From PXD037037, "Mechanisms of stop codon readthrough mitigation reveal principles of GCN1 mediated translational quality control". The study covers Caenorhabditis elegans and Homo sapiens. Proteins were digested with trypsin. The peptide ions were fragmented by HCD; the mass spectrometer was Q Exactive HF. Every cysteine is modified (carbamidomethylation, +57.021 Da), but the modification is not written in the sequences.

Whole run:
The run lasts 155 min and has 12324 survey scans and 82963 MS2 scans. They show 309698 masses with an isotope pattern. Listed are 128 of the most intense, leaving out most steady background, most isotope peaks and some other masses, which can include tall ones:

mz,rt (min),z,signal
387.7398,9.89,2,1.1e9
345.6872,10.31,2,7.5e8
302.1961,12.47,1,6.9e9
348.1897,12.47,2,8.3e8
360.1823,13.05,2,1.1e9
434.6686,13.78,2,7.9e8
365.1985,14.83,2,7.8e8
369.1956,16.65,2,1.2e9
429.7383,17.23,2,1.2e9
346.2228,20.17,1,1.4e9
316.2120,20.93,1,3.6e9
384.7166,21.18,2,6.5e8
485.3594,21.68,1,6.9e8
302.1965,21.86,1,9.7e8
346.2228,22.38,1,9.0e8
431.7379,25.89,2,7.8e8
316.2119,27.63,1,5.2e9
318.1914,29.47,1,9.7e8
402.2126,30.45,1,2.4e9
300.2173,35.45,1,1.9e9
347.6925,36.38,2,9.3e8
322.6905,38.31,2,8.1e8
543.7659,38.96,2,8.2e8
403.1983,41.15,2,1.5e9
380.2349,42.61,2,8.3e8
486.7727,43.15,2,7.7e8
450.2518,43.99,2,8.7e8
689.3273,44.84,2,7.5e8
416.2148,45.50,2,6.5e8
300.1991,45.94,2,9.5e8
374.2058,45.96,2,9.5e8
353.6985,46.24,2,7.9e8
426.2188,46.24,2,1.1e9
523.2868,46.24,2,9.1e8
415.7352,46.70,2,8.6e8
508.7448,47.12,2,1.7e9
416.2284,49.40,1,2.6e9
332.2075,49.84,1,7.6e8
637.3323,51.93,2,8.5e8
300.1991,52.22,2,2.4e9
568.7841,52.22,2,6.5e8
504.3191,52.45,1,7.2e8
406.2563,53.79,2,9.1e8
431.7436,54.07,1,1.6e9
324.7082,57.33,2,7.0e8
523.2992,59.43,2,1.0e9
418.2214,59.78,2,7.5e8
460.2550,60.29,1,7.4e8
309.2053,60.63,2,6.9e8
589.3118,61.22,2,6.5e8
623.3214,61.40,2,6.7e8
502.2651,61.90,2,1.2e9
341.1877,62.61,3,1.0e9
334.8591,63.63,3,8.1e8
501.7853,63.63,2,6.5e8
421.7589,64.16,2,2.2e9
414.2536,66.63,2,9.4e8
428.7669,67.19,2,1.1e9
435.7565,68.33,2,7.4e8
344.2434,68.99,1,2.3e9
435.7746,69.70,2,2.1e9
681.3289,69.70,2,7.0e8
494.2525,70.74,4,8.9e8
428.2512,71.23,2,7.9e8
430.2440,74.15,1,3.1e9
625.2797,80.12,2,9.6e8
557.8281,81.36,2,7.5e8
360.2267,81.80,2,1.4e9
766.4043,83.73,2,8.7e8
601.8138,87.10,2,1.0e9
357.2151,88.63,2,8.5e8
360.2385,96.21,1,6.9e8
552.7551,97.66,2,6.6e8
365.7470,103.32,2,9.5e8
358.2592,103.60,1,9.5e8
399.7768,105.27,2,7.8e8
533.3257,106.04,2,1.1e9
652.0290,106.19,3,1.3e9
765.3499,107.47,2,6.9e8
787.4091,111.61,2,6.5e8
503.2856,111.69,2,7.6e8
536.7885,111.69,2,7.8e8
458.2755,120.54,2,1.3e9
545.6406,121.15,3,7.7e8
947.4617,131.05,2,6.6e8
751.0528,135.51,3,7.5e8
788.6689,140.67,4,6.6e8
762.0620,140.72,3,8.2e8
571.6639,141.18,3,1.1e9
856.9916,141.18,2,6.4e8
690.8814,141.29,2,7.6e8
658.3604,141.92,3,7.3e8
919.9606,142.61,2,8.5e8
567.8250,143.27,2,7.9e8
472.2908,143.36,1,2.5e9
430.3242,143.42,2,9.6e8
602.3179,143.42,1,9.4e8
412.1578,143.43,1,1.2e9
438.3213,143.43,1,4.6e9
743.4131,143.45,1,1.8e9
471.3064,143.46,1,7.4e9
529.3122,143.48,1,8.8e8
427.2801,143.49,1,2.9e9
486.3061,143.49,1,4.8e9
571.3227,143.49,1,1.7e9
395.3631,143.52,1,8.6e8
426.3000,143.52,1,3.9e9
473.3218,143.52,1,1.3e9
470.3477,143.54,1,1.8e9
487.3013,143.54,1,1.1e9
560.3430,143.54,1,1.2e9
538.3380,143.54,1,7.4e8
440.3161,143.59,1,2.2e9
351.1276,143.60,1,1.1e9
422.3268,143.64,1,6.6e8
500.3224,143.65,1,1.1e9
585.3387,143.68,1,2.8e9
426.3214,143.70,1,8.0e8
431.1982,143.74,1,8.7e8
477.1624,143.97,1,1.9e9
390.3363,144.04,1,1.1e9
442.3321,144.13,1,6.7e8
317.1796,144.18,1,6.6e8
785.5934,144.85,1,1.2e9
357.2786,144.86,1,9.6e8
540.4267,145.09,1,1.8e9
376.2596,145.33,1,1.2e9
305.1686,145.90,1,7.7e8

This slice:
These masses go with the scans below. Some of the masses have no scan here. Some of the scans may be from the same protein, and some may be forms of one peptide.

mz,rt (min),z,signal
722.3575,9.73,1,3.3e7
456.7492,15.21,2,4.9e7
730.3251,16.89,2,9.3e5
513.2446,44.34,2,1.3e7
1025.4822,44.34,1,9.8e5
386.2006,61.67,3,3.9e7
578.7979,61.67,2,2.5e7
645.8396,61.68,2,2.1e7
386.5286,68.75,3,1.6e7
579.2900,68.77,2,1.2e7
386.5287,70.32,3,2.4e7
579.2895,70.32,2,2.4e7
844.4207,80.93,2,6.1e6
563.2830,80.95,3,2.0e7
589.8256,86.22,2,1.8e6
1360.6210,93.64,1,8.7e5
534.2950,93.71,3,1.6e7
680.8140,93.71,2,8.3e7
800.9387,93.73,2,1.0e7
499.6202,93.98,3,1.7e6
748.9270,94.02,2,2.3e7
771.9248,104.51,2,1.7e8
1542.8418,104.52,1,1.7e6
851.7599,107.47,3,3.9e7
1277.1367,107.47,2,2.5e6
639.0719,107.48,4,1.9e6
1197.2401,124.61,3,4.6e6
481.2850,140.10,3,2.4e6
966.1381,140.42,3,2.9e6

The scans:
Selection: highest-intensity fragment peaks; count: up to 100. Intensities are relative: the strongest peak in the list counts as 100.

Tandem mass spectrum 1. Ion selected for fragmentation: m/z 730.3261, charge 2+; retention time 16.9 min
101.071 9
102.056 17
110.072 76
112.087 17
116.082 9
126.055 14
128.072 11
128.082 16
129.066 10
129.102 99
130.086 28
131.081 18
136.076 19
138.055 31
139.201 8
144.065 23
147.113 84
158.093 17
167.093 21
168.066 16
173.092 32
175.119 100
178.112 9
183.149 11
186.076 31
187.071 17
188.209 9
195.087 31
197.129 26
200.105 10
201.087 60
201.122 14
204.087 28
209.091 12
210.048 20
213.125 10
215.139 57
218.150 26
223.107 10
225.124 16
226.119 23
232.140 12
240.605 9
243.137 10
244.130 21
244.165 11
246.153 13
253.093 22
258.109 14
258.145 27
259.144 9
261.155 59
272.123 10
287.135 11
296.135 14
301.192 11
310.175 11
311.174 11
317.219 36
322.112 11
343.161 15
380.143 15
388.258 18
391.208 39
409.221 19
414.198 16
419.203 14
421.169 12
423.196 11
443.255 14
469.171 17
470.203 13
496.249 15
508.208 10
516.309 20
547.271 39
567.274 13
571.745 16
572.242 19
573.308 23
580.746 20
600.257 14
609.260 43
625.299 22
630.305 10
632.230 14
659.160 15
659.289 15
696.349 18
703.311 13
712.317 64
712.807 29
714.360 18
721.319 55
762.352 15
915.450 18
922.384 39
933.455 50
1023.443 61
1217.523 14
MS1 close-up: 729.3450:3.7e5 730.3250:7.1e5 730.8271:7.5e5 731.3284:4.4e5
First choice: EIGHTCHESYAR
P(correct): 99%
Other possibilities: none close
Peaks accounted for: 175.119 = y1; 110.072 = immonium H; 1023.443 = y8; 215.139 = a2; 721.319 = prec-H2O++; 609.260 = y10++; 922.384 = y7; 391.208 = y3-H2O; 625.299 = y5; 580.746 = y9++; 572.242 = y9-NH3++; 409.221 = y3; 136.076 = immonium Y; 158.093 = y1-NH3; 102.056 = a1; 112.087 = immonium R-NH3; 225.124 = b2-H2O; 571.745 = y9-H2O++; 380.143 = internal ESY; 496.249 = y4; 762.352 = y6; 600.257 = y10-H2O++; 419.203 = b4-H2O; 1217.523 = y10; 296.135 = internal GHT; 246.153 = y2; 243.137 = b2

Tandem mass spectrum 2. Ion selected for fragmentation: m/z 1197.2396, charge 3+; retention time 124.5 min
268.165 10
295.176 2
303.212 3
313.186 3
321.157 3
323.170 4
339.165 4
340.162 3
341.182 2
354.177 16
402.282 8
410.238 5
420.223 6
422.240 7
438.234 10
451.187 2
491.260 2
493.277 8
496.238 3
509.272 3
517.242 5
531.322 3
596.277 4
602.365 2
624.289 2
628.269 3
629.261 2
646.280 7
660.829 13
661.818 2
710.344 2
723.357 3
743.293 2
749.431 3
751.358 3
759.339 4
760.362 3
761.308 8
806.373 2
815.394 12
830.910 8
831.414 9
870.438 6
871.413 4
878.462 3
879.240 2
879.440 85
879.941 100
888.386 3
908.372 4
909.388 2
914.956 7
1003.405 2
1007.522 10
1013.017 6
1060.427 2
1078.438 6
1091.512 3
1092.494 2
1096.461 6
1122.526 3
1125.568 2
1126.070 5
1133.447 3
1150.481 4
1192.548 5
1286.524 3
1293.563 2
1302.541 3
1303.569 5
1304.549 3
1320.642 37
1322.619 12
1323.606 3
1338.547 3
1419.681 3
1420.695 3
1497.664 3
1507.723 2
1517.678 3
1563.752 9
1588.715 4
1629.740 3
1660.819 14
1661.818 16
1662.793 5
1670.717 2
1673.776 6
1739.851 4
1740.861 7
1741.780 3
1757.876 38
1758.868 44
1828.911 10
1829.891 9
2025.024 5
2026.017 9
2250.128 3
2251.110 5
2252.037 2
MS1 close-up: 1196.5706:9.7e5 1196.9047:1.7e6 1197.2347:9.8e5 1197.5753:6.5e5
First choice: NQPQQYEDFSTPQPVAPPGSVPTDEEFAEVRK via the M+2 peak
P(correct): 95%
Other possibilities: NQPQQYEDFSTPQ[+0.9840]PVAPPGSVPTDEEFAEVRK via the M+1 peak (5%)
Peaks accounted for under the best match: 879.941 = y16++ isotope; 879.440 = y16++; 1758.868 = y16 isotope; 1757.876 = y16; 1320.642 = y11; 1661.818 = y15 isotope; 354.177 = internal QPQ; 1660.819 = y15; 660.829 = y11++; 438.234 = internal PPGSV; 1007.522 = y8; 1828.911 = y17; 268.165 = internal PVA; 831.414 = y15++ isotope; 2026.017 = y19 isotope; 1563.752 = y14; 830.910 = y15++; 402.282 = y3; 493.277 = internal PQPVA; 761.308 = internal PQQYED; 646.280 = internal PQQYE; 422.240 = internal PQPV; 914.956 = y17++; 1740.861 = y16-NH3; 870.438 = y16-H2O++; 1013.017 = y19++; 2025.024 = y19; 517.242 = internal PQQY; 1126.070 = y21++ isotope; 323.170 = internal PQP; 1150.481 = b9; 339.165 = internal PPGS; 759.339 = b6; 596.277 = b5; 1739.851 = y16-H2O; 340.162 = b3; 1338.547 = b11; 2250.128 = y21; 878.462 = y7; 749.431 = y6; 1122.526 = y9; 1133.447 = b9-NH3; 1741.780 = b15-H2O; 531.322 = y4; 888.386 = b7; 303.212 = y2; 602.365 = y5; 1003.405 = b8; 451.187 = b4-NH3; 341.182 = internal PGSV; 1125.568 = y21++

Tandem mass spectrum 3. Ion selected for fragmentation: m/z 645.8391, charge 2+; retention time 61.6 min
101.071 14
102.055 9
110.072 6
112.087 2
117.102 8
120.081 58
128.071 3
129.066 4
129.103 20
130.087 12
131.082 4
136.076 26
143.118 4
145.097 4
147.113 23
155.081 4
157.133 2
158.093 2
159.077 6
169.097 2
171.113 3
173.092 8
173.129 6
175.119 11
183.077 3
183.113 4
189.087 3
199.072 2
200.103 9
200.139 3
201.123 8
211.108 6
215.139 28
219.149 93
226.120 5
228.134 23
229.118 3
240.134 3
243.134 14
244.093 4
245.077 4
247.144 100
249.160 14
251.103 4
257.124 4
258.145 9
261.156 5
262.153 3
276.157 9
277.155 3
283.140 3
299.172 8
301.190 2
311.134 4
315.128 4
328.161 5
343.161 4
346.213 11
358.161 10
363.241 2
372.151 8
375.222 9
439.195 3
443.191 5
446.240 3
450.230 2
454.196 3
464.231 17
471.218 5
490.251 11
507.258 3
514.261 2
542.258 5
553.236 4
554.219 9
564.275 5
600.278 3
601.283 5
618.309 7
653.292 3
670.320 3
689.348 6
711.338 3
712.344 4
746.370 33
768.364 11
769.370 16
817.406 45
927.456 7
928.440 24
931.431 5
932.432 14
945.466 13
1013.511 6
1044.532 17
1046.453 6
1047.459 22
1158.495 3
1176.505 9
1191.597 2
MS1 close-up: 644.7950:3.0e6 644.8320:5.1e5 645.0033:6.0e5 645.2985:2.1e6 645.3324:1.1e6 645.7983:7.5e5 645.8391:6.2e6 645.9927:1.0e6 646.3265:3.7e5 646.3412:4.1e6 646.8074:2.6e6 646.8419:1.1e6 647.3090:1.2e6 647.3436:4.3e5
First choice: VFVQAGAQDVEK
P(correct): 99%
Other possibilities: none close
Peaks accounted for: 247.144 = b2; 219.149 = a2; 120.081 = immonium F; 817.406 = y8; 746.370 = y7; 928.440 = y9-NH3; 228.134 = internal VQ; 147.113 = y1; 129.103 = y1-H2O; 1044.532 = y10; 464.231 = y9-H2O++; 101.071 = immonium Q; 945.466 = y9; 130.087 = y1-NH3; 490.251 = y4; 346.213 = b3; 258.145 = y2-H2O; 375.222 = y3; 276.157 = y2; 102.055 = immonium E; 200.103 = internal QA; 201.123 = internal VE-CO; 299.172 = internal VQA; 372.151 = internal GAQD; 927.456 = y9-H2O; 618.309 = y5; 689.348 = y6; 211.108 = internal VE-H2O; 601.283 = y5-NH3; 328.161 = internal QAGA; 315.128 = internal AQD; 244.093 = internal QD; 129.066 = internal AG; 257.124 = internal QAG; 343.161 = internal QDV; 446.240 = internal FVQA; 200.139 = internal VQ-CO; 229.118 = internal VE; 514.261 = y10-NH3++; 1191.597 = y11

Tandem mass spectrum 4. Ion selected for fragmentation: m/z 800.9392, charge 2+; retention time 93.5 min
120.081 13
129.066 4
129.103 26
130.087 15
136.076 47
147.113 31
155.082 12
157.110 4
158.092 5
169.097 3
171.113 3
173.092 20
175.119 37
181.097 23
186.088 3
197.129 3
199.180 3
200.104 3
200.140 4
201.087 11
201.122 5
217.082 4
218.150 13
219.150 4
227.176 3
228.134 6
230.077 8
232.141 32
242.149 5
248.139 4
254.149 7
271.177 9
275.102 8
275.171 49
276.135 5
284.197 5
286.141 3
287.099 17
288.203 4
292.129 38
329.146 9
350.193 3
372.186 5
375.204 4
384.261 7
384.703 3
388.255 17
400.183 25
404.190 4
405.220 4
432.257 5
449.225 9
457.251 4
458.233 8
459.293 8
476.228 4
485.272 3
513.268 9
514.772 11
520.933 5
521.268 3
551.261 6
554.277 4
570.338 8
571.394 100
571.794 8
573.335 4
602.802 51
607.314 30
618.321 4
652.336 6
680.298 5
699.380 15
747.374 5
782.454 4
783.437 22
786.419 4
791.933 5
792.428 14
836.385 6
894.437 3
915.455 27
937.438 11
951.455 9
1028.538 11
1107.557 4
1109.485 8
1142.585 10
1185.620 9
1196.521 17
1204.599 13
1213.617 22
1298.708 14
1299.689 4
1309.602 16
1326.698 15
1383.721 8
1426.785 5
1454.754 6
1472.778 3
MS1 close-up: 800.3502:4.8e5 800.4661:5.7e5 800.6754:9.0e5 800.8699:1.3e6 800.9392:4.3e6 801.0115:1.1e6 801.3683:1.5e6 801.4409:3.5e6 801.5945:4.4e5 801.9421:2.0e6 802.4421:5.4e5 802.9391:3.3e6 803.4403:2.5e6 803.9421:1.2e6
First choice: RASAALESELNAIGAK
P(correct): 99%
Other possibilities: none close
Peaks accounted for: 275.171 = y3; 147.113 = y1; 607.314 = b12++; 915.455 = b9; 129.103 = y1-H2O; 1213.617 = b12; 388.255 = y4; 699.380 = b7; 1326.698 = b13; 130.087 = y1-NH3; 792.428 = prec-NH3++; 1298.708 = a13; 218.150 = y2; 514.772 = b10++; 1028.538 = b10; 1142.585 = b11; 1185.620 = a12; 449.225 = b9-H2O++; 458.233 = b9++; 459.293 = y5; 570.338 = b6; 1383.721 = b14; 571.794 = b11++; 1454.754 = b15; 201.122 = y2-NH3; 791.933 = prec-H2O++; 242.149 = internal AIG; 786.419 = b8; 200.140 = y2-H2O; 457.251 = b5; 573.335 = y6; 384.703 = b8-H2O++

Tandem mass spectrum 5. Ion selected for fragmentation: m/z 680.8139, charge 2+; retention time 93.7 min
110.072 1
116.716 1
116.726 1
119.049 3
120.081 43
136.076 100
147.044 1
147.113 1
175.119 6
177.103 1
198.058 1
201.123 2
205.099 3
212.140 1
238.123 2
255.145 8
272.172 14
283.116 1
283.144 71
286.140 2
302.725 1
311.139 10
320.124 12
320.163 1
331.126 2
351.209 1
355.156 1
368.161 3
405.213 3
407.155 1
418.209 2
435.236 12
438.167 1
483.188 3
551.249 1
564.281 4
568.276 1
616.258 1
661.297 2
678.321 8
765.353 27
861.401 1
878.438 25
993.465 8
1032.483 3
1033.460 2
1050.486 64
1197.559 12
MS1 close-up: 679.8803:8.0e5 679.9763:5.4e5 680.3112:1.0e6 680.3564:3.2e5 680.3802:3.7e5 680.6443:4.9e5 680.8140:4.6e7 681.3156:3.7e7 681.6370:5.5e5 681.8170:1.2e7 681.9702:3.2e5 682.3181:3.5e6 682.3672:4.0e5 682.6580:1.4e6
First choice: YFGDLSNEYPR
P(correct): 99%
Other possibilities: none close
Peaks accounted for: 136.076 = immonium Y; 283.144 = a2; 1050.486 = y9; 120.081 = immonium F; 765.353 = y6; 878.438 = y7; 272.172 = y2; 320.124 = internal FGD; 1197.559 = y10; 435.236 = y3; 311.139 = b2; 255.145 = y2-NH3; 678.321 = y5; 993.465 = y8; 175.119 = y1; 564.281 = y4; 483.188 = b4; 205.099 = internal FG; 1032.483 = y9-H2O; 368.161 = b3; 1033.460 = y9-NH3; 418.209 = y3-NH3; 201.123 = internal LS; 331.126 = internal SNE; 286.140 = internal GDL; 661.297 = y5-NH3; 177.103 = internal FG-CO; 407.155 = internal NEY

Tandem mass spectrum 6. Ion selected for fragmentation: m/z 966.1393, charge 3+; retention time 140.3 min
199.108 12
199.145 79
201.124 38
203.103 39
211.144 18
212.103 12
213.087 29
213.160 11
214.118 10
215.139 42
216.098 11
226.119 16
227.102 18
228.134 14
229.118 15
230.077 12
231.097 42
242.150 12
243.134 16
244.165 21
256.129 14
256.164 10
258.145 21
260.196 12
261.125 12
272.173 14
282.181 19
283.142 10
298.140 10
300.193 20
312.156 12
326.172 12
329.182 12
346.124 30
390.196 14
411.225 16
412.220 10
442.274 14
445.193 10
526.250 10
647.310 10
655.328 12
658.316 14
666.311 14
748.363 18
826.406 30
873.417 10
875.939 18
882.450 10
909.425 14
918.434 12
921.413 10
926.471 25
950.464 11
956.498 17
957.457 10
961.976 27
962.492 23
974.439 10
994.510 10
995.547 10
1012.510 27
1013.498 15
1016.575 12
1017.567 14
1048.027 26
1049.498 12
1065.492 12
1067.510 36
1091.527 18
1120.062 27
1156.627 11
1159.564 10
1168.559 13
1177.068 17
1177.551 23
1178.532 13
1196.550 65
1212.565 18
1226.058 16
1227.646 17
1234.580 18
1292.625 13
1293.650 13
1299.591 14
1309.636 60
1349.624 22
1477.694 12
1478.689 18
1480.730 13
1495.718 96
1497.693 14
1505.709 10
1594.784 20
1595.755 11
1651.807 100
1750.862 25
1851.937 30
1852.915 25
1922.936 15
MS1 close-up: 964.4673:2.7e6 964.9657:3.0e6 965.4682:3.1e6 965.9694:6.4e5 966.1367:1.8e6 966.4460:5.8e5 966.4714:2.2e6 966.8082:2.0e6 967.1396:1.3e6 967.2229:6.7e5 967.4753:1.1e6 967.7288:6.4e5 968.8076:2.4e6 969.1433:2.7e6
First choice: VVTEDNGSATATVGVWIETGSRFENEK
P(correct): 99%
Other possibilities: none close
Peaks accounted for: 1651.807 = y14; 1495.718 = y12; 199.145 = b2; 1196.550 = y10; 1309.636 = y11; 215.139 = internal IE-CO; 231.097 = internal TE; 203.103 = internal TE-CO; 201.124 = internal VT; 1067.510 = y9; 1851.937 = y16; 826.406 = y14++; 346.124 = internal TED; 213.087 = internal TE-H2O; 961.976 = y17++; 1012.510 = y18++; 1120.062 = y21++; 1048.027 = y19++; 926.471 = y16++; 1750.862 = y15; 1349.624 = y25++; 258.145 = y2-H2O; 1594.784 = y13; 300.193 = b3; 282.181 = b3-H2O; 1234.580 = y23++; 1478.689 = y12-NH3; 748.363 = y12++; 875.939 = y15++; 1091.527 = y20++; 1177.068 = y22++; 243.134 = internal IE; 411.225 = b4-H2O; 1226.058 = y23-NH3++; 1922.936 = y17; 390.196 = y3; 658.316 = b6; 666.311 = y5; 909.425 = y7; 1178.532 = y10-H2O; 1168.559 = y22-NH3++; 1292.625 = y11-NH3; 230.077 = internal DN; 1477.694 = y12-H2O; 329.182 = internal ATVG; 1049.498 = y9-H2O; 655.328 = y11++; 216.098 = internal GSA; 974.439 = b10; 256.164 = internal VGV; 526.250 = b5-H2O; 445.193 = internal VTED

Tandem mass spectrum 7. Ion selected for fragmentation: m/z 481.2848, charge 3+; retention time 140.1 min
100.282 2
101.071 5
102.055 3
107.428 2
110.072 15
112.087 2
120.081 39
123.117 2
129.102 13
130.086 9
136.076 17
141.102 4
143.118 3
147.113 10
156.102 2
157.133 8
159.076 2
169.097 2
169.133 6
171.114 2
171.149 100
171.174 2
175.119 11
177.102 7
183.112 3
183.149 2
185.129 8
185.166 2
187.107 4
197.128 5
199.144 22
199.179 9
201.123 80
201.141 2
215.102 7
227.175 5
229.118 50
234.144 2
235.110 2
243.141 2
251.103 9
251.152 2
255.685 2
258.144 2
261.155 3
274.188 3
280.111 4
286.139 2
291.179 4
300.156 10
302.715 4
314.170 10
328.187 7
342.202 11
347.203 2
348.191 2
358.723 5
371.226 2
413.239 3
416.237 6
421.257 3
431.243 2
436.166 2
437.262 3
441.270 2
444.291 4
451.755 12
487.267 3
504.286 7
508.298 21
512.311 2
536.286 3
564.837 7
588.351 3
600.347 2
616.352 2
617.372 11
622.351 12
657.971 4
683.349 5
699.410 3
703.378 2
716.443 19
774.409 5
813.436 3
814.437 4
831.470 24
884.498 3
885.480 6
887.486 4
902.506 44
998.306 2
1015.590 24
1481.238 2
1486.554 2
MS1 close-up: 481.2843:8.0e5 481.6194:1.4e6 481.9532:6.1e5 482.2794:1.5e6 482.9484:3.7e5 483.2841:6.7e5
First choice: VVDILADVLRNSK
P(correct): 99%
Other possibilities: none close
Peaks accounted for: 171.149 = a2; 201.123 = internal DI-CO; 229.118 = internal DI; 902.506 = y8; 831.470 = y7; 1015.590 = y9; 199.144 = b2; 508.298 = y9++; 716.443 = y6; 129.102 = y1-H2O; 451.755 = y8++; 622.351 = y11++; 342.202 = internal DIL; 617.372 = y5; 147.113 = y1; 300.156 = internal LAD; 314.170 = b3; 130.086 = y1-NH3; 199.179 = internal IL-CO; 185.129 = internal LA; 157.133 = internal LA-CO; 564.837 = y10++; 328.187 = internal VDI; 215.102 = internal VD; 504.286 = y4; 416.237 = y7++; 885.480 = y8-NH3; 358.723 = y6++; 227.175 = internal IL; 187.107 = internal VD-CO; 814.437 = y7-NH3; 413.239 = internal DILA; 884.498 = y8-H2O; 487.267 = y4-NH3; 699.410 = y6-NH3; 286.139 = internal ADV; 234.144 = y2; 600.347 = y5-NH3; 348.191 = y3; 441.270 = internal VDIL; 112.087 = immonium R-NH3

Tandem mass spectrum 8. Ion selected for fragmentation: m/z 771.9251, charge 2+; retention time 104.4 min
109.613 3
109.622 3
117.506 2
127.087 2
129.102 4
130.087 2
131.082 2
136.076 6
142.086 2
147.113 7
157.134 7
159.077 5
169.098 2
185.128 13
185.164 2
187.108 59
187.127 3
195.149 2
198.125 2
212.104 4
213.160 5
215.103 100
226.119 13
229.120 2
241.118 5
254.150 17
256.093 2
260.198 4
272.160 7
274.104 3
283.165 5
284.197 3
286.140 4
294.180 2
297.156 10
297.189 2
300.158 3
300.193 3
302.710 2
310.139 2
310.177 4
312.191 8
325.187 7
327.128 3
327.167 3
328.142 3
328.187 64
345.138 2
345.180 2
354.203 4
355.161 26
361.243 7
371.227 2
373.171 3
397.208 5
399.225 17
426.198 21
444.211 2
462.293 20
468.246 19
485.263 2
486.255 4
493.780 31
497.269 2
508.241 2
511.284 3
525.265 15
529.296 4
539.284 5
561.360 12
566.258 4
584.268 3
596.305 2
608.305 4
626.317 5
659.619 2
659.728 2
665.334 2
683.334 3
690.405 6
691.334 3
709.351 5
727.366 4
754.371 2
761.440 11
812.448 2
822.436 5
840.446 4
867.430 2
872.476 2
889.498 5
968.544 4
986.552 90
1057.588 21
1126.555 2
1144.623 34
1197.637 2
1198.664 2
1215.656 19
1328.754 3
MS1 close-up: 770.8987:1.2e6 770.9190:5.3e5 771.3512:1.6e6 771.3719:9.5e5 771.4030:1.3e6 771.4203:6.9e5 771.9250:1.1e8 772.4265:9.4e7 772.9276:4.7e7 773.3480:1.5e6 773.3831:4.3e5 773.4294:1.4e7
First choice: DVLASAPQAEVTTLK
P(correct): 99%
Other possibilities: none close
Peaks accounted for: 215.103 = b2; 986.552 = y9; 328.187 = b3; 187.108 = a2; 1144.623 = y11; 493.780 = y9++; 426.198 = internal PQAE; 1057.588 = y10; 462.293 = y4; 1215.656 = y12; 468.246 = b5-H2O; 399.225 = b4; 254.150 = internal LAS-H2O; 525.265 = internal PQAEV; 185.128 = internal LA; 226.119 = internal PQ; 561.360 = y5; 761.440 = y7; 297.156 = internal APQ; 272.160 = internal LAS; 361.243 = y3; 157.134 = internal LA-CO; 147.113 = y1; 690.405 = y6; 626.317 = internal PQAEVT; 539.284 = b6-H2O; 889.498 = y8; 213.160 = internal VL; 159.077 = internal AS; 486.255 = b5; 529.296 = y10++; 129.102 = y1-H2O; 310.177 = b3-H2O; 260.198 = y2; 968.544 = y9-H2O; 300.193 = a3; 327.167 = internal ASAP; 300.158 = internal AEV; 1328.754 = y13; 284.197 = internal VLA; 485.263 = y9-NH3++; 130.087 = y1-NH3; 229.120 = internal EV; 1197.637 = y12-H2O; 198.125 = internal PQ-CO; 185.164 = internal VL-CO; 131.082 = internal AS-CO; 872.476 = y8-NH3; 169.098 = internal AP; 371.227 = a4

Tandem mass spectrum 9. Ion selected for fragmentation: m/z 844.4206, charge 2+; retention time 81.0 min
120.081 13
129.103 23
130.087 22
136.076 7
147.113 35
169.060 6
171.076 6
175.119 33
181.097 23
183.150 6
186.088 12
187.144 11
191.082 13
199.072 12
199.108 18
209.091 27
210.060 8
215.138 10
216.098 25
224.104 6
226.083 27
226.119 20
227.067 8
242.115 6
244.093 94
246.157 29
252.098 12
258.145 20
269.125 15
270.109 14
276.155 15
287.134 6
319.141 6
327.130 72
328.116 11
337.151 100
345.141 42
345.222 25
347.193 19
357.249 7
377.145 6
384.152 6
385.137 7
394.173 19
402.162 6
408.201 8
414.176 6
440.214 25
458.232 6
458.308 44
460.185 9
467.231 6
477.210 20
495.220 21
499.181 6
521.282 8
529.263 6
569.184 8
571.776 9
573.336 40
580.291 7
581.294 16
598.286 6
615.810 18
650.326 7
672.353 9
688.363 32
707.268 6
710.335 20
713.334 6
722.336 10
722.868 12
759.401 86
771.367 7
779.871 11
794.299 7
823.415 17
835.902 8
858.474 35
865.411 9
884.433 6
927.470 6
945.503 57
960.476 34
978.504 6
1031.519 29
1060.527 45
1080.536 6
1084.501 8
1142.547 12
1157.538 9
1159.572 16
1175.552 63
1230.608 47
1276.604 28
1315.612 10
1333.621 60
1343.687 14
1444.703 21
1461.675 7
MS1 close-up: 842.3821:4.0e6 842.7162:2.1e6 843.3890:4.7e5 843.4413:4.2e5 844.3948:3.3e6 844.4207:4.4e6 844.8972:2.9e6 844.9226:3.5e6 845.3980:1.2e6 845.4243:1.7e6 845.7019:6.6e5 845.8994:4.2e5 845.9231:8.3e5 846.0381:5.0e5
First choice: NETIAQAHIESFAEK
P(correct): 99%
Other possibilities: none close
Peaks accounted for: 244.093 = b2; 327.130 = b3-H2O; 1230.608 = y11; 345.141 = b3; 147.113 = y1; 960.476 = y8; 1031.519 = y9; 226.083 = b2-H2O; 216.098 = a2; 440.214 = b4-H2O; 129.103 = y1-H2O; 130.087 = y1-NH3; 710.335 = y6; 258.145 = y2-H2O; 347.193 = y3; 615.810 = y11++; 823.415 = y7; 1159.572 = y10; 581.294 = y5; 276.155 = y2; 1343.687 = y12; 120.081 = immonium F; 722.868 = y13++; 1142.547 = y10-NH3; 328.116 = b3-NH3; 672.353 = y12++; 865.411 = b8; 571.776 = y10-NH3++; 227.067 = b2-NH3; 835.902 = prec-NH3++; 408.201 = internal AQAH; 580.291 = y10++; 771.367 = b14++; 529.263 = b5; 978.504 = b9
Likely co-fragmented peptide: EPQGTDDSVADDIVAR, charge 2, m/z 844.39; its peaks: 175.119 = y1; 246.157 = y2; 345.222 = y3; 458.308 = y4; 573.336 = y5; 688.363 = y6; 759.401 = y7; 858.474 = y8; 945.503 = y9; 1060.527 = y10; 1175.552 = y11; 1276.604 = y12; 1333.621 = y13; 1461.675 = y14

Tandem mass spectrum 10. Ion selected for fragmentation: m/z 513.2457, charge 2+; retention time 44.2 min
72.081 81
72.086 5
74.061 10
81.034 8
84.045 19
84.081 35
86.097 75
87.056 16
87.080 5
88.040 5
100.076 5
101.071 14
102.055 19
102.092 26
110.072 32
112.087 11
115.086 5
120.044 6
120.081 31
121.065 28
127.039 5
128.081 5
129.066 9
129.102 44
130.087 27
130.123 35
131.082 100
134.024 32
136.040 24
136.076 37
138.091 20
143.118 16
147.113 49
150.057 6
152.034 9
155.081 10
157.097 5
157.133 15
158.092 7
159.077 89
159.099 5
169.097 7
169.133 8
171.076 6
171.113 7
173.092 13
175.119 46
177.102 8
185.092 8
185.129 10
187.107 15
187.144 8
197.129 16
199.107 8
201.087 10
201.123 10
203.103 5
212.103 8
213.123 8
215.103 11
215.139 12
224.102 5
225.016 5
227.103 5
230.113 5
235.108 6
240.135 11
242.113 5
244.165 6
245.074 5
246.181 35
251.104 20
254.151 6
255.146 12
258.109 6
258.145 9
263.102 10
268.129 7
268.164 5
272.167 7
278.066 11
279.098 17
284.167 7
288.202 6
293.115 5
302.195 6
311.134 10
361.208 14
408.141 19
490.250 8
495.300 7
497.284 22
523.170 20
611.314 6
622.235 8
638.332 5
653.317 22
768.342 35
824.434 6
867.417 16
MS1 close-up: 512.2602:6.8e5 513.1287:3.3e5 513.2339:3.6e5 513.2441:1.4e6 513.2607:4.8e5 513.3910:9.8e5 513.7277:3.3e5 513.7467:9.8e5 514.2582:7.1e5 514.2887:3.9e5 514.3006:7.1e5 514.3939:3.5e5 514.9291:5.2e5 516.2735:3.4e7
First choice: SAVDYEDVK
P(correct): 99%
Other possibilities: none close
Peaks accounted for: 131.082 = a2; 159.077 = b2; 72.081 = immonium V; 147.113 = y1; 129.102 = y1-H2O; 136.076 = immonium Y; 768.342 = y6; 84.081 = immonium K-NH3; 246.181 = y2; 130.087 = y1-NH3; 653.317 = y5; 523.170 = internal DYED; 102.055 = immonium E; 84.045 = immonium E-H2O; 408.141 = internal DYE; 867.417 = y7; 361.208 = y3; 240.135 = b3-H2O; 258.145 = b3; 490.250 = y4; 88.040 = immonium D

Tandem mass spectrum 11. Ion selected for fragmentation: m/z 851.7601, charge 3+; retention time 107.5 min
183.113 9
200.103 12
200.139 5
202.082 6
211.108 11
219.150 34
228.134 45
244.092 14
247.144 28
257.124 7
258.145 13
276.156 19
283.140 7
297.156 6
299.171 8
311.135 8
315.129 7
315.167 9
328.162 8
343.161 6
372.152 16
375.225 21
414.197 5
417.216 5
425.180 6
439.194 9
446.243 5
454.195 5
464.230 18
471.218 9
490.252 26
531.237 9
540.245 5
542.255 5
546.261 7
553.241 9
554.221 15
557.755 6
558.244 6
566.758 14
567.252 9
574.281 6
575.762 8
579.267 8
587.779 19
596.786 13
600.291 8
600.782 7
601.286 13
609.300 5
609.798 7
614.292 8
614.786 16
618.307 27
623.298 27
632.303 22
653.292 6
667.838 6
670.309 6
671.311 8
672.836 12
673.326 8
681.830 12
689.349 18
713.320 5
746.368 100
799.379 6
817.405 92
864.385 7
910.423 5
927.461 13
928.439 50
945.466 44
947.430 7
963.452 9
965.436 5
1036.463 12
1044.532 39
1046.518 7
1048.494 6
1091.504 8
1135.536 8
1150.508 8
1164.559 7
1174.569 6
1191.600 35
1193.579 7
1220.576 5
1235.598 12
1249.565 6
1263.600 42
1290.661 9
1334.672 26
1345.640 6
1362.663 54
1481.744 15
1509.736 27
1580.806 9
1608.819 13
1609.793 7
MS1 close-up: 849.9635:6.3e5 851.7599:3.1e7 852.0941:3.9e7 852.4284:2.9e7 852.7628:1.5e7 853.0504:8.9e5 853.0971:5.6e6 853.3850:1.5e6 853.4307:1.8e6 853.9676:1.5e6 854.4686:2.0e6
Against scan 3, the neutral mass is about 1262.59 Da heavier. Shared peaks include that scan's y4, y5, y6, y7, y8, y9, y10 and y11. Moved by the same mass: scan 3's b2 to 1509.736 (b13 here), b3 to 1608.819 (b14 here).
First choice: LNSFTERDQTAVFVQAGAQDVEK
P(correct): 99%
Other possibilities: none close
Peaks accounted for: 746.368 = y7; 817.405 = y8; 1362.663 = b12; 928.439 = y9-NH3; 228.134 = b2; 945.466 = y9; 1263.600 = b11; 1044.532 = y10; 1191.600 = y11; 219.150 = internal VF-CO; 247.144 = internal VF; 623.298 = b11-H2O++; 1509.736 = b13; 618.307 = y5; 490.252 = y4; 1334.672 = a12; 632.303 = b11++; 375.225 = y3; 587.779 = b10-H2O++; 276.156 = y2; 464.230 = y9-H2O++; 689.349 = y6; 372.152 = internal GAQD; 1481.744 = a13; 244.092 = internal DQ; 927.461 = y9-H2O; 1608.819 = b14; 601.286 = y5-NH3; 596.786 = b10++; 258.145 = y2-H2O; 1235.598 = a11; 672.836 = b12-H2O++; 200.103 = internal QA; 681.830 = b12++; 211.108 = b2-NH3; 1580.806 = a14; 1290.661 = y12; 963.452 = b8; 315.167 = b3; 600.291 = y5-H2O; 328.162 = internal QAGA; 673.326 = b12-NH3++; 299.171 = internal VQA; 1091.504 = b9; 1046.518 = y19++; 546.261 = b9++; 315.129 = internal AQD; 257.124 = internal QAG; 1345.640 = b12-NH3; 202.082 = internal NS; 343.161 = internal QDV; 297.156 = b3-H2O; 200.139 = a2; 1220.576 = y22++; 446.243 = internal FVQA; 414.197 = internal AQDV

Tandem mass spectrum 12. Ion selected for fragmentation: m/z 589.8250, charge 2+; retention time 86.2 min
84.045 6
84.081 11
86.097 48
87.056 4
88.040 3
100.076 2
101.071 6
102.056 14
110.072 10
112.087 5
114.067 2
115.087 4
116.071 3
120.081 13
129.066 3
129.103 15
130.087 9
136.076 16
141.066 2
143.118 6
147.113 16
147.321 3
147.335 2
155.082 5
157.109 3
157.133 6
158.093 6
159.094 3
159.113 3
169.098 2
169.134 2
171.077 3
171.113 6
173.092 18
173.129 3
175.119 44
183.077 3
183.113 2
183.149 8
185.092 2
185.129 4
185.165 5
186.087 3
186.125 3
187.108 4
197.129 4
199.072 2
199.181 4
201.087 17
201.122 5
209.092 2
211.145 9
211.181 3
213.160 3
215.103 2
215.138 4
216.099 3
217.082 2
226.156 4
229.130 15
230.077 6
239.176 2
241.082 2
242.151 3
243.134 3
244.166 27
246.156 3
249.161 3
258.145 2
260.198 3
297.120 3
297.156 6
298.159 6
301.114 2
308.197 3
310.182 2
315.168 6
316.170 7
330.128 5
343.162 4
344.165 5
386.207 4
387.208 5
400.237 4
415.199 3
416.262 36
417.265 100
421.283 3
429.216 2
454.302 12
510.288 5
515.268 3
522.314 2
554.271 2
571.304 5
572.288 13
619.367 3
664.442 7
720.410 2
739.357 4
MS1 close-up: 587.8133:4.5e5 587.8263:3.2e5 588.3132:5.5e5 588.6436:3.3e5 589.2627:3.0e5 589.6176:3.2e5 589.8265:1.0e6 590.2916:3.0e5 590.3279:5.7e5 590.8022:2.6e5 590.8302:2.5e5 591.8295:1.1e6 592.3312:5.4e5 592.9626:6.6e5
First choice: AEEANPIPIPK
P(correct): 98%
Other possibilities: none close
Peaks accounted for: 86.097 = immonium L/I; 244.166 = y2; 173.092 = a2; 201.087 = b2; 147.113 = y1; 129.103 = y1-H2O; 102.056 = immonium E; 454.302 = y4; 84.081 = immonium K-NH3; 130.087 = y1-NH3; 664.442 = y6; 84.045 = immonium E-H2O; 330.128 = b3; 87.056 = immonium N; 226.156 = y2-H2O; 421.283 = internal PIPI; 308.197 = internal PIP; 183.077 = b2-H2O

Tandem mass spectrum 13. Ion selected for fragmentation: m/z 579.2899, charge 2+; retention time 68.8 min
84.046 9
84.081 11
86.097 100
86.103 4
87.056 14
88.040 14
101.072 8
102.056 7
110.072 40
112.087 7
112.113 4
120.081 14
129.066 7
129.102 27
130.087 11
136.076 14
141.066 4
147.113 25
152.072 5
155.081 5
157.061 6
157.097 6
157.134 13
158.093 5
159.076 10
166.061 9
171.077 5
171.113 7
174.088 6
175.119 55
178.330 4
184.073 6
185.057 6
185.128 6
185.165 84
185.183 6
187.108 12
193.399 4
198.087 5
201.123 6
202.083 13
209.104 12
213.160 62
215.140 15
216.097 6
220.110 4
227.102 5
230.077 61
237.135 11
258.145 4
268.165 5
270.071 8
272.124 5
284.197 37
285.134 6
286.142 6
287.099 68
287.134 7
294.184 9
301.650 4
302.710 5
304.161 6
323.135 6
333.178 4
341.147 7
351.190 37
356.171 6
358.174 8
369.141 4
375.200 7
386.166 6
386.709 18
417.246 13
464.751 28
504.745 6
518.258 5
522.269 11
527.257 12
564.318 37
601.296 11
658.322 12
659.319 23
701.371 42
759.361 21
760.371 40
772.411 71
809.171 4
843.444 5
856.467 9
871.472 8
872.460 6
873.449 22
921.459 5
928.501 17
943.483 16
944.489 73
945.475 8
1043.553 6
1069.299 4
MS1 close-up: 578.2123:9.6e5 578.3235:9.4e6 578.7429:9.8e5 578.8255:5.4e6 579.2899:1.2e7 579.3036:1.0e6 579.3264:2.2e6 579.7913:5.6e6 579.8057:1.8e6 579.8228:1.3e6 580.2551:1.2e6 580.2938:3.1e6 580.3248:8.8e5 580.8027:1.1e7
First choice: NN[+0.9840]GVAHFLER
P(correct): 98%
Other possibilities: none close
Peaks accounted for: 86.097 = immonium L/I; 772.411 = y6; 287.099 = b3; 230.077 = b2; 175.119 = y1; 701.371 = y5; 110.072 = immonium H; 564.318 = y4; 351.190 = y5++; 464.751 = y8++; 129.102 = internal GV-CO; 386.709 = y6++; 928.501 = y8; 87.056 = a1; 120.081 = immonium F; 202.083 = a2; 417.246 = y3; 209.104 = internal AH; 522.269 = y9++; 84.046 = immonium E-H2O; 270.071 = b3-NH3; 358.174 = a4; 871.472 = y7; 171.113 = internal VA; 112.087 = immonium R-NH3; 287.134 = y2-NH3; 102.056 = immonium E; 356.171 = internal AHF; 157.097 = internal GV; 304.161 = y2; 386.166 = b4; 285.134 = internal HF; 272.124 = internal N[+0.9840]GV; 158.093 = y1-NH3; 369.141 = b4-NH3

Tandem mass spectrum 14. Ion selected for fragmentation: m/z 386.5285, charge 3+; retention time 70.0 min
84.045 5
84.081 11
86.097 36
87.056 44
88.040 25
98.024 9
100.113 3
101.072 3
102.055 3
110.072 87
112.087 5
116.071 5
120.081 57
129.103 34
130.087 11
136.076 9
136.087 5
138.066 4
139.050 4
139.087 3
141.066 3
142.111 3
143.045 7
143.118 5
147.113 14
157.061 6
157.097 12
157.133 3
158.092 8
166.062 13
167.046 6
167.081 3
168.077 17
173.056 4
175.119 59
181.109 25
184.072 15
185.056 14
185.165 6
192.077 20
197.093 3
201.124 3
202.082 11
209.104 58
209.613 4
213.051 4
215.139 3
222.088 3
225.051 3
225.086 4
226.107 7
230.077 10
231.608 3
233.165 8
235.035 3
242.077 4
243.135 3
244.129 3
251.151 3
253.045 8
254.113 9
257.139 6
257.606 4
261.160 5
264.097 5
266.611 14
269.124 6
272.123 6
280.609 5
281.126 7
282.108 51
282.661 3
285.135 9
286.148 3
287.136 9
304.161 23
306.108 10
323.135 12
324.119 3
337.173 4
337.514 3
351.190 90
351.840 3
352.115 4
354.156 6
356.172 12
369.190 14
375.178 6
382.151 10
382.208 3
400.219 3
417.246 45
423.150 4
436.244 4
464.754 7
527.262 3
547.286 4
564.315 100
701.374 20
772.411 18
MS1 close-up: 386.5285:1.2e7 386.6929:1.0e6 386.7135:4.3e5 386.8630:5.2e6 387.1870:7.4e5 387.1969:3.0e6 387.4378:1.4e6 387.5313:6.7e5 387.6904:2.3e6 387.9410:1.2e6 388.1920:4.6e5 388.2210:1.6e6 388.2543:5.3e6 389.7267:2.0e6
The same neutral mass as scan 13, at another charge. Recurring here: that scan's y1, y2, y3, y4, y5, y5++, y6 and y8++.
First choice: NN[+0.9840]GVAHFLER
P(correct): 85%
Other possibilities: N[+0.9840]NGVAHFLER (15%)
Peaks accounted for under the best match: 564.315 = y4; 351.190 = y5++; 110.072 = immonium H; 175.119 = y1; 209.104 = internal AH; 120.081 = immonium F; 417.246 = y3; 87.056 = a1; 86.097 = immonium L/I; 129.103 = internal GV-CO; 181.109 = internal AH-CO; 304.161 = y2; 701.374 = y5; 772.411 = y6; 356.172 = internal AHF; 157.097 = internal GV; 202.082 = a2; 230.077 = b2; 285.135 = internal HF; 287.136 = y2-NH3; 158.092 = y1-NH3; 233.165 = internal FL-CO; 464.754 = y8++; 257.139 = internal HF-CO; 272.123 = internal N[+0.9840]GV; 112.087 = immonium R-NH3; 261.160 = internal FL; 84.045 = immonium E-H2O; 547.286 = y4-NH3; 213.051 = b2-NH3; 436.244 = y7++; 173.056 = internal N[+0.9840]G; 215.139 = internal LE-CO; 102.055 = immonium E; 243.135 = internal LE; 400.219 = y3-NH3; 527.262 = internal HFLE; 282.661 = y4++; 286.148 = y2-H2O

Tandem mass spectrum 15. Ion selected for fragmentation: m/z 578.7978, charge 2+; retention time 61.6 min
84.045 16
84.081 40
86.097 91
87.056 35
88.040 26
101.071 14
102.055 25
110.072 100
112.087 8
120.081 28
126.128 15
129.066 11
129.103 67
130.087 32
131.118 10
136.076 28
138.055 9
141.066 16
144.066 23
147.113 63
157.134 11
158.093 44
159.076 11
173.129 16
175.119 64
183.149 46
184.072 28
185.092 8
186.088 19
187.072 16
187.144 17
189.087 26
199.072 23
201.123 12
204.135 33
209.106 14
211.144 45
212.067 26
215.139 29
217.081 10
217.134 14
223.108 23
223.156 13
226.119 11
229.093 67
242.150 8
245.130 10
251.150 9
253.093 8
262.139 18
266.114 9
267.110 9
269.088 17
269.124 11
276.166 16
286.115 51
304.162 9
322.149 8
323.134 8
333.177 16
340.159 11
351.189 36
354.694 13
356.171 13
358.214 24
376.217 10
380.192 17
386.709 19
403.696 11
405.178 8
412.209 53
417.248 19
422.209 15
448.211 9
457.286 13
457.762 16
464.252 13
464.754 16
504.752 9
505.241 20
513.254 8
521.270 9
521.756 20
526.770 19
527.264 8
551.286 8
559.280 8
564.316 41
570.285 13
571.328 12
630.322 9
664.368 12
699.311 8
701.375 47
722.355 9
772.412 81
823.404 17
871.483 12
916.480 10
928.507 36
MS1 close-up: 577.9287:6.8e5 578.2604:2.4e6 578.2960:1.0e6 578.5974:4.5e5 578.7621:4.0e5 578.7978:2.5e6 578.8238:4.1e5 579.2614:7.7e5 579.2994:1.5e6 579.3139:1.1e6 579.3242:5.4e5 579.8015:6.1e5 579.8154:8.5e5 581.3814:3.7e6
Against scan 14, the neutral mass is about 0.98 Da lighter. Shared peaks include that scan's y1, y2, y3, y4, y5, y5++, y6 and y8++. Shifted by that mass: that scan's b2 to 229.093.
First choice: NNGVAHFLER
P(correct): 99%
Other possibilities: none close
Peaks accounted for: 110.072 = immonium H; 86.097 = immonium L/I; 772.412 = y6; 229.093 = b2; 175.119 = y1; 286.115 = b3; 701.375 = y5; 158.093 = y1-NH3; 564.316 = y4; 351.189 = y5++; 928.507 = y8; 87.056 = a1; 120.081 = immonium F; 212.067 = b2-NH3; 102.055 = immonium E; 386.709 = y6++; 417.248 = y3; 269.088 = b3-NH3; 84.045 = immonium E-H2O; 464.754 = y8++; 570.285 = prec-NH3++; 356.171 = internal AHF; 871.483 = y7; 304.162 = y2; 527.264 = internal HFLE; 112.087 = immonium R-NH3

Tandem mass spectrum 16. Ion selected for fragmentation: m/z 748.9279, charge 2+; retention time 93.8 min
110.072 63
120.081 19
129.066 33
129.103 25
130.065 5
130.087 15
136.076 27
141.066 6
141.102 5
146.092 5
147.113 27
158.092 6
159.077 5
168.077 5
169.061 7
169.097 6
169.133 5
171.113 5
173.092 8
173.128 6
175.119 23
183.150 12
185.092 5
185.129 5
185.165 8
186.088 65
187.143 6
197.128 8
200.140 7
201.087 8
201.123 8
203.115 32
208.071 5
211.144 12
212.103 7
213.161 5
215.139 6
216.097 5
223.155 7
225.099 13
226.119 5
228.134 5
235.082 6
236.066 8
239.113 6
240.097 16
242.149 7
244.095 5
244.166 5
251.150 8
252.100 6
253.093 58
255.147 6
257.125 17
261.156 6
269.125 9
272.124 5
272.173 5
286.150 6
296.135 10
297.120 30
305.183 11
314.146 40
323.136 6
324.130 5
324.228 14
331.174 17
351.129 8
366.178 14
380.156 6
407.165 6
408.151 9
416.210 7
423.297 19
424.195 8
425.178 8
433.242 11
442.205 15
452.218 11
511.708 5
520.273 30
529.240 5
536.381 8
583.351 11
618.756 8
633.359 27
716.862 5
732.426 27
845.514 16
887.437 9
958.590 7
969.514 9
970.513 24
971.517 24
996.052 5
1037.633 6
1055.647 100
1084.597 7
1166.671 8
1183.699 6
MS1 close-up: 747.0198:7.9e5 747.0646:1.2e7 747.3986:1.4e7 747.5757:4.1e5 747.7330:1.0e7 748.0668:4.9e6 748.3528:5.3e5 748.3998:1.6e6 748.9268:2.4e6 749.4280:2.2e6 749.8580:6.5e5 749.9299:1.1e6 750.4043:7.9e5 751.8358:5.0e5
First choice: GAGQQPIIVLSQGTK
P(correct): 99%
Other possibilities: none close
Peaks accounted for: 1055.647 = y10; 186.088 = b3; 314.146 = b4; 129.066 = b2; 520.273 = y5; 297.120 = b4-NH3; 633.359 = y6; 147.113 = y1; 732.426 = y7; 129.103 = y1-H2O; 423.297 = internal PIIV; 257.125 = internal QQ; 845.514 = y8; 130.087 = y1-NH3; 442.205 = b5; 324.228 = internal PII; 211.144 = internal PI; 183.150 = internal PI-CO; 305.183 = y3; 433.242 = y4; 583.351 = y11-H2O++; 296.135 = b4-H2O; 201.123 = internal LS; 424.195 = b5-H2O; 1166.671 = y11-NH3; 185.165 = internal IV-CO; 425.178 = b5-NH3; 536.381 = internal PIIVL; 416.210 = y4-NH3; 958.590 = y9; 173.128 = internal LS-CO; 286.150 = a4; 158.092 = a3; 1183.699 = y11; 1037.633 = y10-H2O; 141.066 = internal GT-H2O; 226.119 = internal QP; 213.161 = internal IV; 168.077 = b3-H2O; 159.077 = internal GT; 216.097 = internal SQ

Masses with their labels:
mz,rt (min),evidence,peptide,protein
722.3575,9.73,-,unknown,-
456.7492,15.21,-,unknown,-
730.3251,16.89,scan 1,EIGHTCHESYAR,mans-1
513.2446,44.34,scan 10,SAVDYEDVK,Vacuolar protein sorting-associated protein VTA1 homolog (O45812)
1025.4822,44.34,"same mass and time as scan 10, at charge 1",SAVDYEDVK,Vacuolar protein sorting-associated protein VTA1 homolog (O45812)
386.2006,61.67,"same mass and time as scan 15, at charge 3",NNGVAHFLER,ucr-1
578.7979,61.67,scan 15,NNGVAHFLER,ucr-1
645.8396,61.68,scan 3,VFVQAGAQDVEK,ucr-1
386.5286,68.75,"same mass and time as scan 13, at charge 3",NN[+0.9840]GVAHFLER,ucr-1
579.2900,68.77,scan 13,NN[+0.9840]GVAHFLER,ucr-1
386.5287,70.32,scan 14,NN[+0.9840]GVAHFLER (site uncertain),ucr-1
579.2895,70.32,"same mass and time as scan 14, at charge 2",NN[+0.9840]GVAHFLER (site uncertain),ucr-1
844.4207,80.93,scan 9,NETIAQAHIESFAEK,Vacuolar protein sorting-associated protein VTA1 homolog (O45812)
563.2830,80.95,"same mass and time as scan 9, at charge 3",NETIAQAHIESFAEK,Vacuolar protein sorting-associated protein VTA1 homolog (O45812)
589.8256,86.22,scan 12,AEEANPIPIPK,mans-1
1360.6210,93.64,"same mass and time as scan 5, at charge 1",YFGDLSNEYPR,ucr-1
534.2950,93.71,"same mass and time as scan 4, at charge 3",RASAALESELNAIGAK,ucr-1
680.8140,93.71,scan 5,YFGDLSNEYPR,ucr-1
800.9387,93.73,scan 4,RASAALESELNAIGAK,ucr-1
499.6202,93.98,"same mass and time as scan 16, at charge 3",GAGQQPIIVLSQGTK,cct-3
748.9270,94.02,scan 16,GAGQQPIIVLSQGTK,cct-3
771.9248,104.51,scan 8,DVLASAPQAEVTTLK,ucr-1
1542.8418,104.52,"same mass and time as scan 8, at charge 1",DVLASAPQAEVTTLK,ucr-1
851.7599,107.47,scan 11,LNSFTERDQTAVFVQAGAQDVEK,ucr-1
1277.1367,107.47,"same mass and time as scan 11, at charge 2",LNSFTERDQTAVFVQAGAQDVEK,ucr-1
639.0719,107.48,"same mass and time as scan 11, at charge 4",LNSFTERDQTAVFVQAGAQDVEK,ucr-1
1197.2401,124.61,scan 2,NQPQQYEDFSTPQPVAPPGSVPTDEEFAEVRK via the M+2 peak,Vacuolar protein sorting-associated protein VTA1 homolog (O45812)
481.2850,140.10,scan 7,VVDILADVLRNSK,ucr-1
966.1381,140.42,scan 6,VVTEDNGSATATVGVWIETGSRFENEK,ucr-1

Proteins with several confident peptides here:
- Scans 1 and 12: 2 peptides of alpha-1,2-Mannosidase (mans-1, P90787). These scans cover residues 67-77 and 401-412 of its 540 residues.
- Scans 2, 9 and 10: 3 peptides of Vacuolar protein sorting-associated protein VTA1 homolog (CELE_T23G11.7, O45812). These scans cover residues 77-91, 250-281 and 288-296 of its 312 residues.
- Scans 3, 4, 5, 6, 7, 8, 11, 13, 14 and 15: 8 peptides of Cytochrome b-c1 complex subunit 1, mitochondrial (ucr-1, P98080). These scans cover residues 30-44, 49-85, 94-145 and 238-248 of its 471 residues.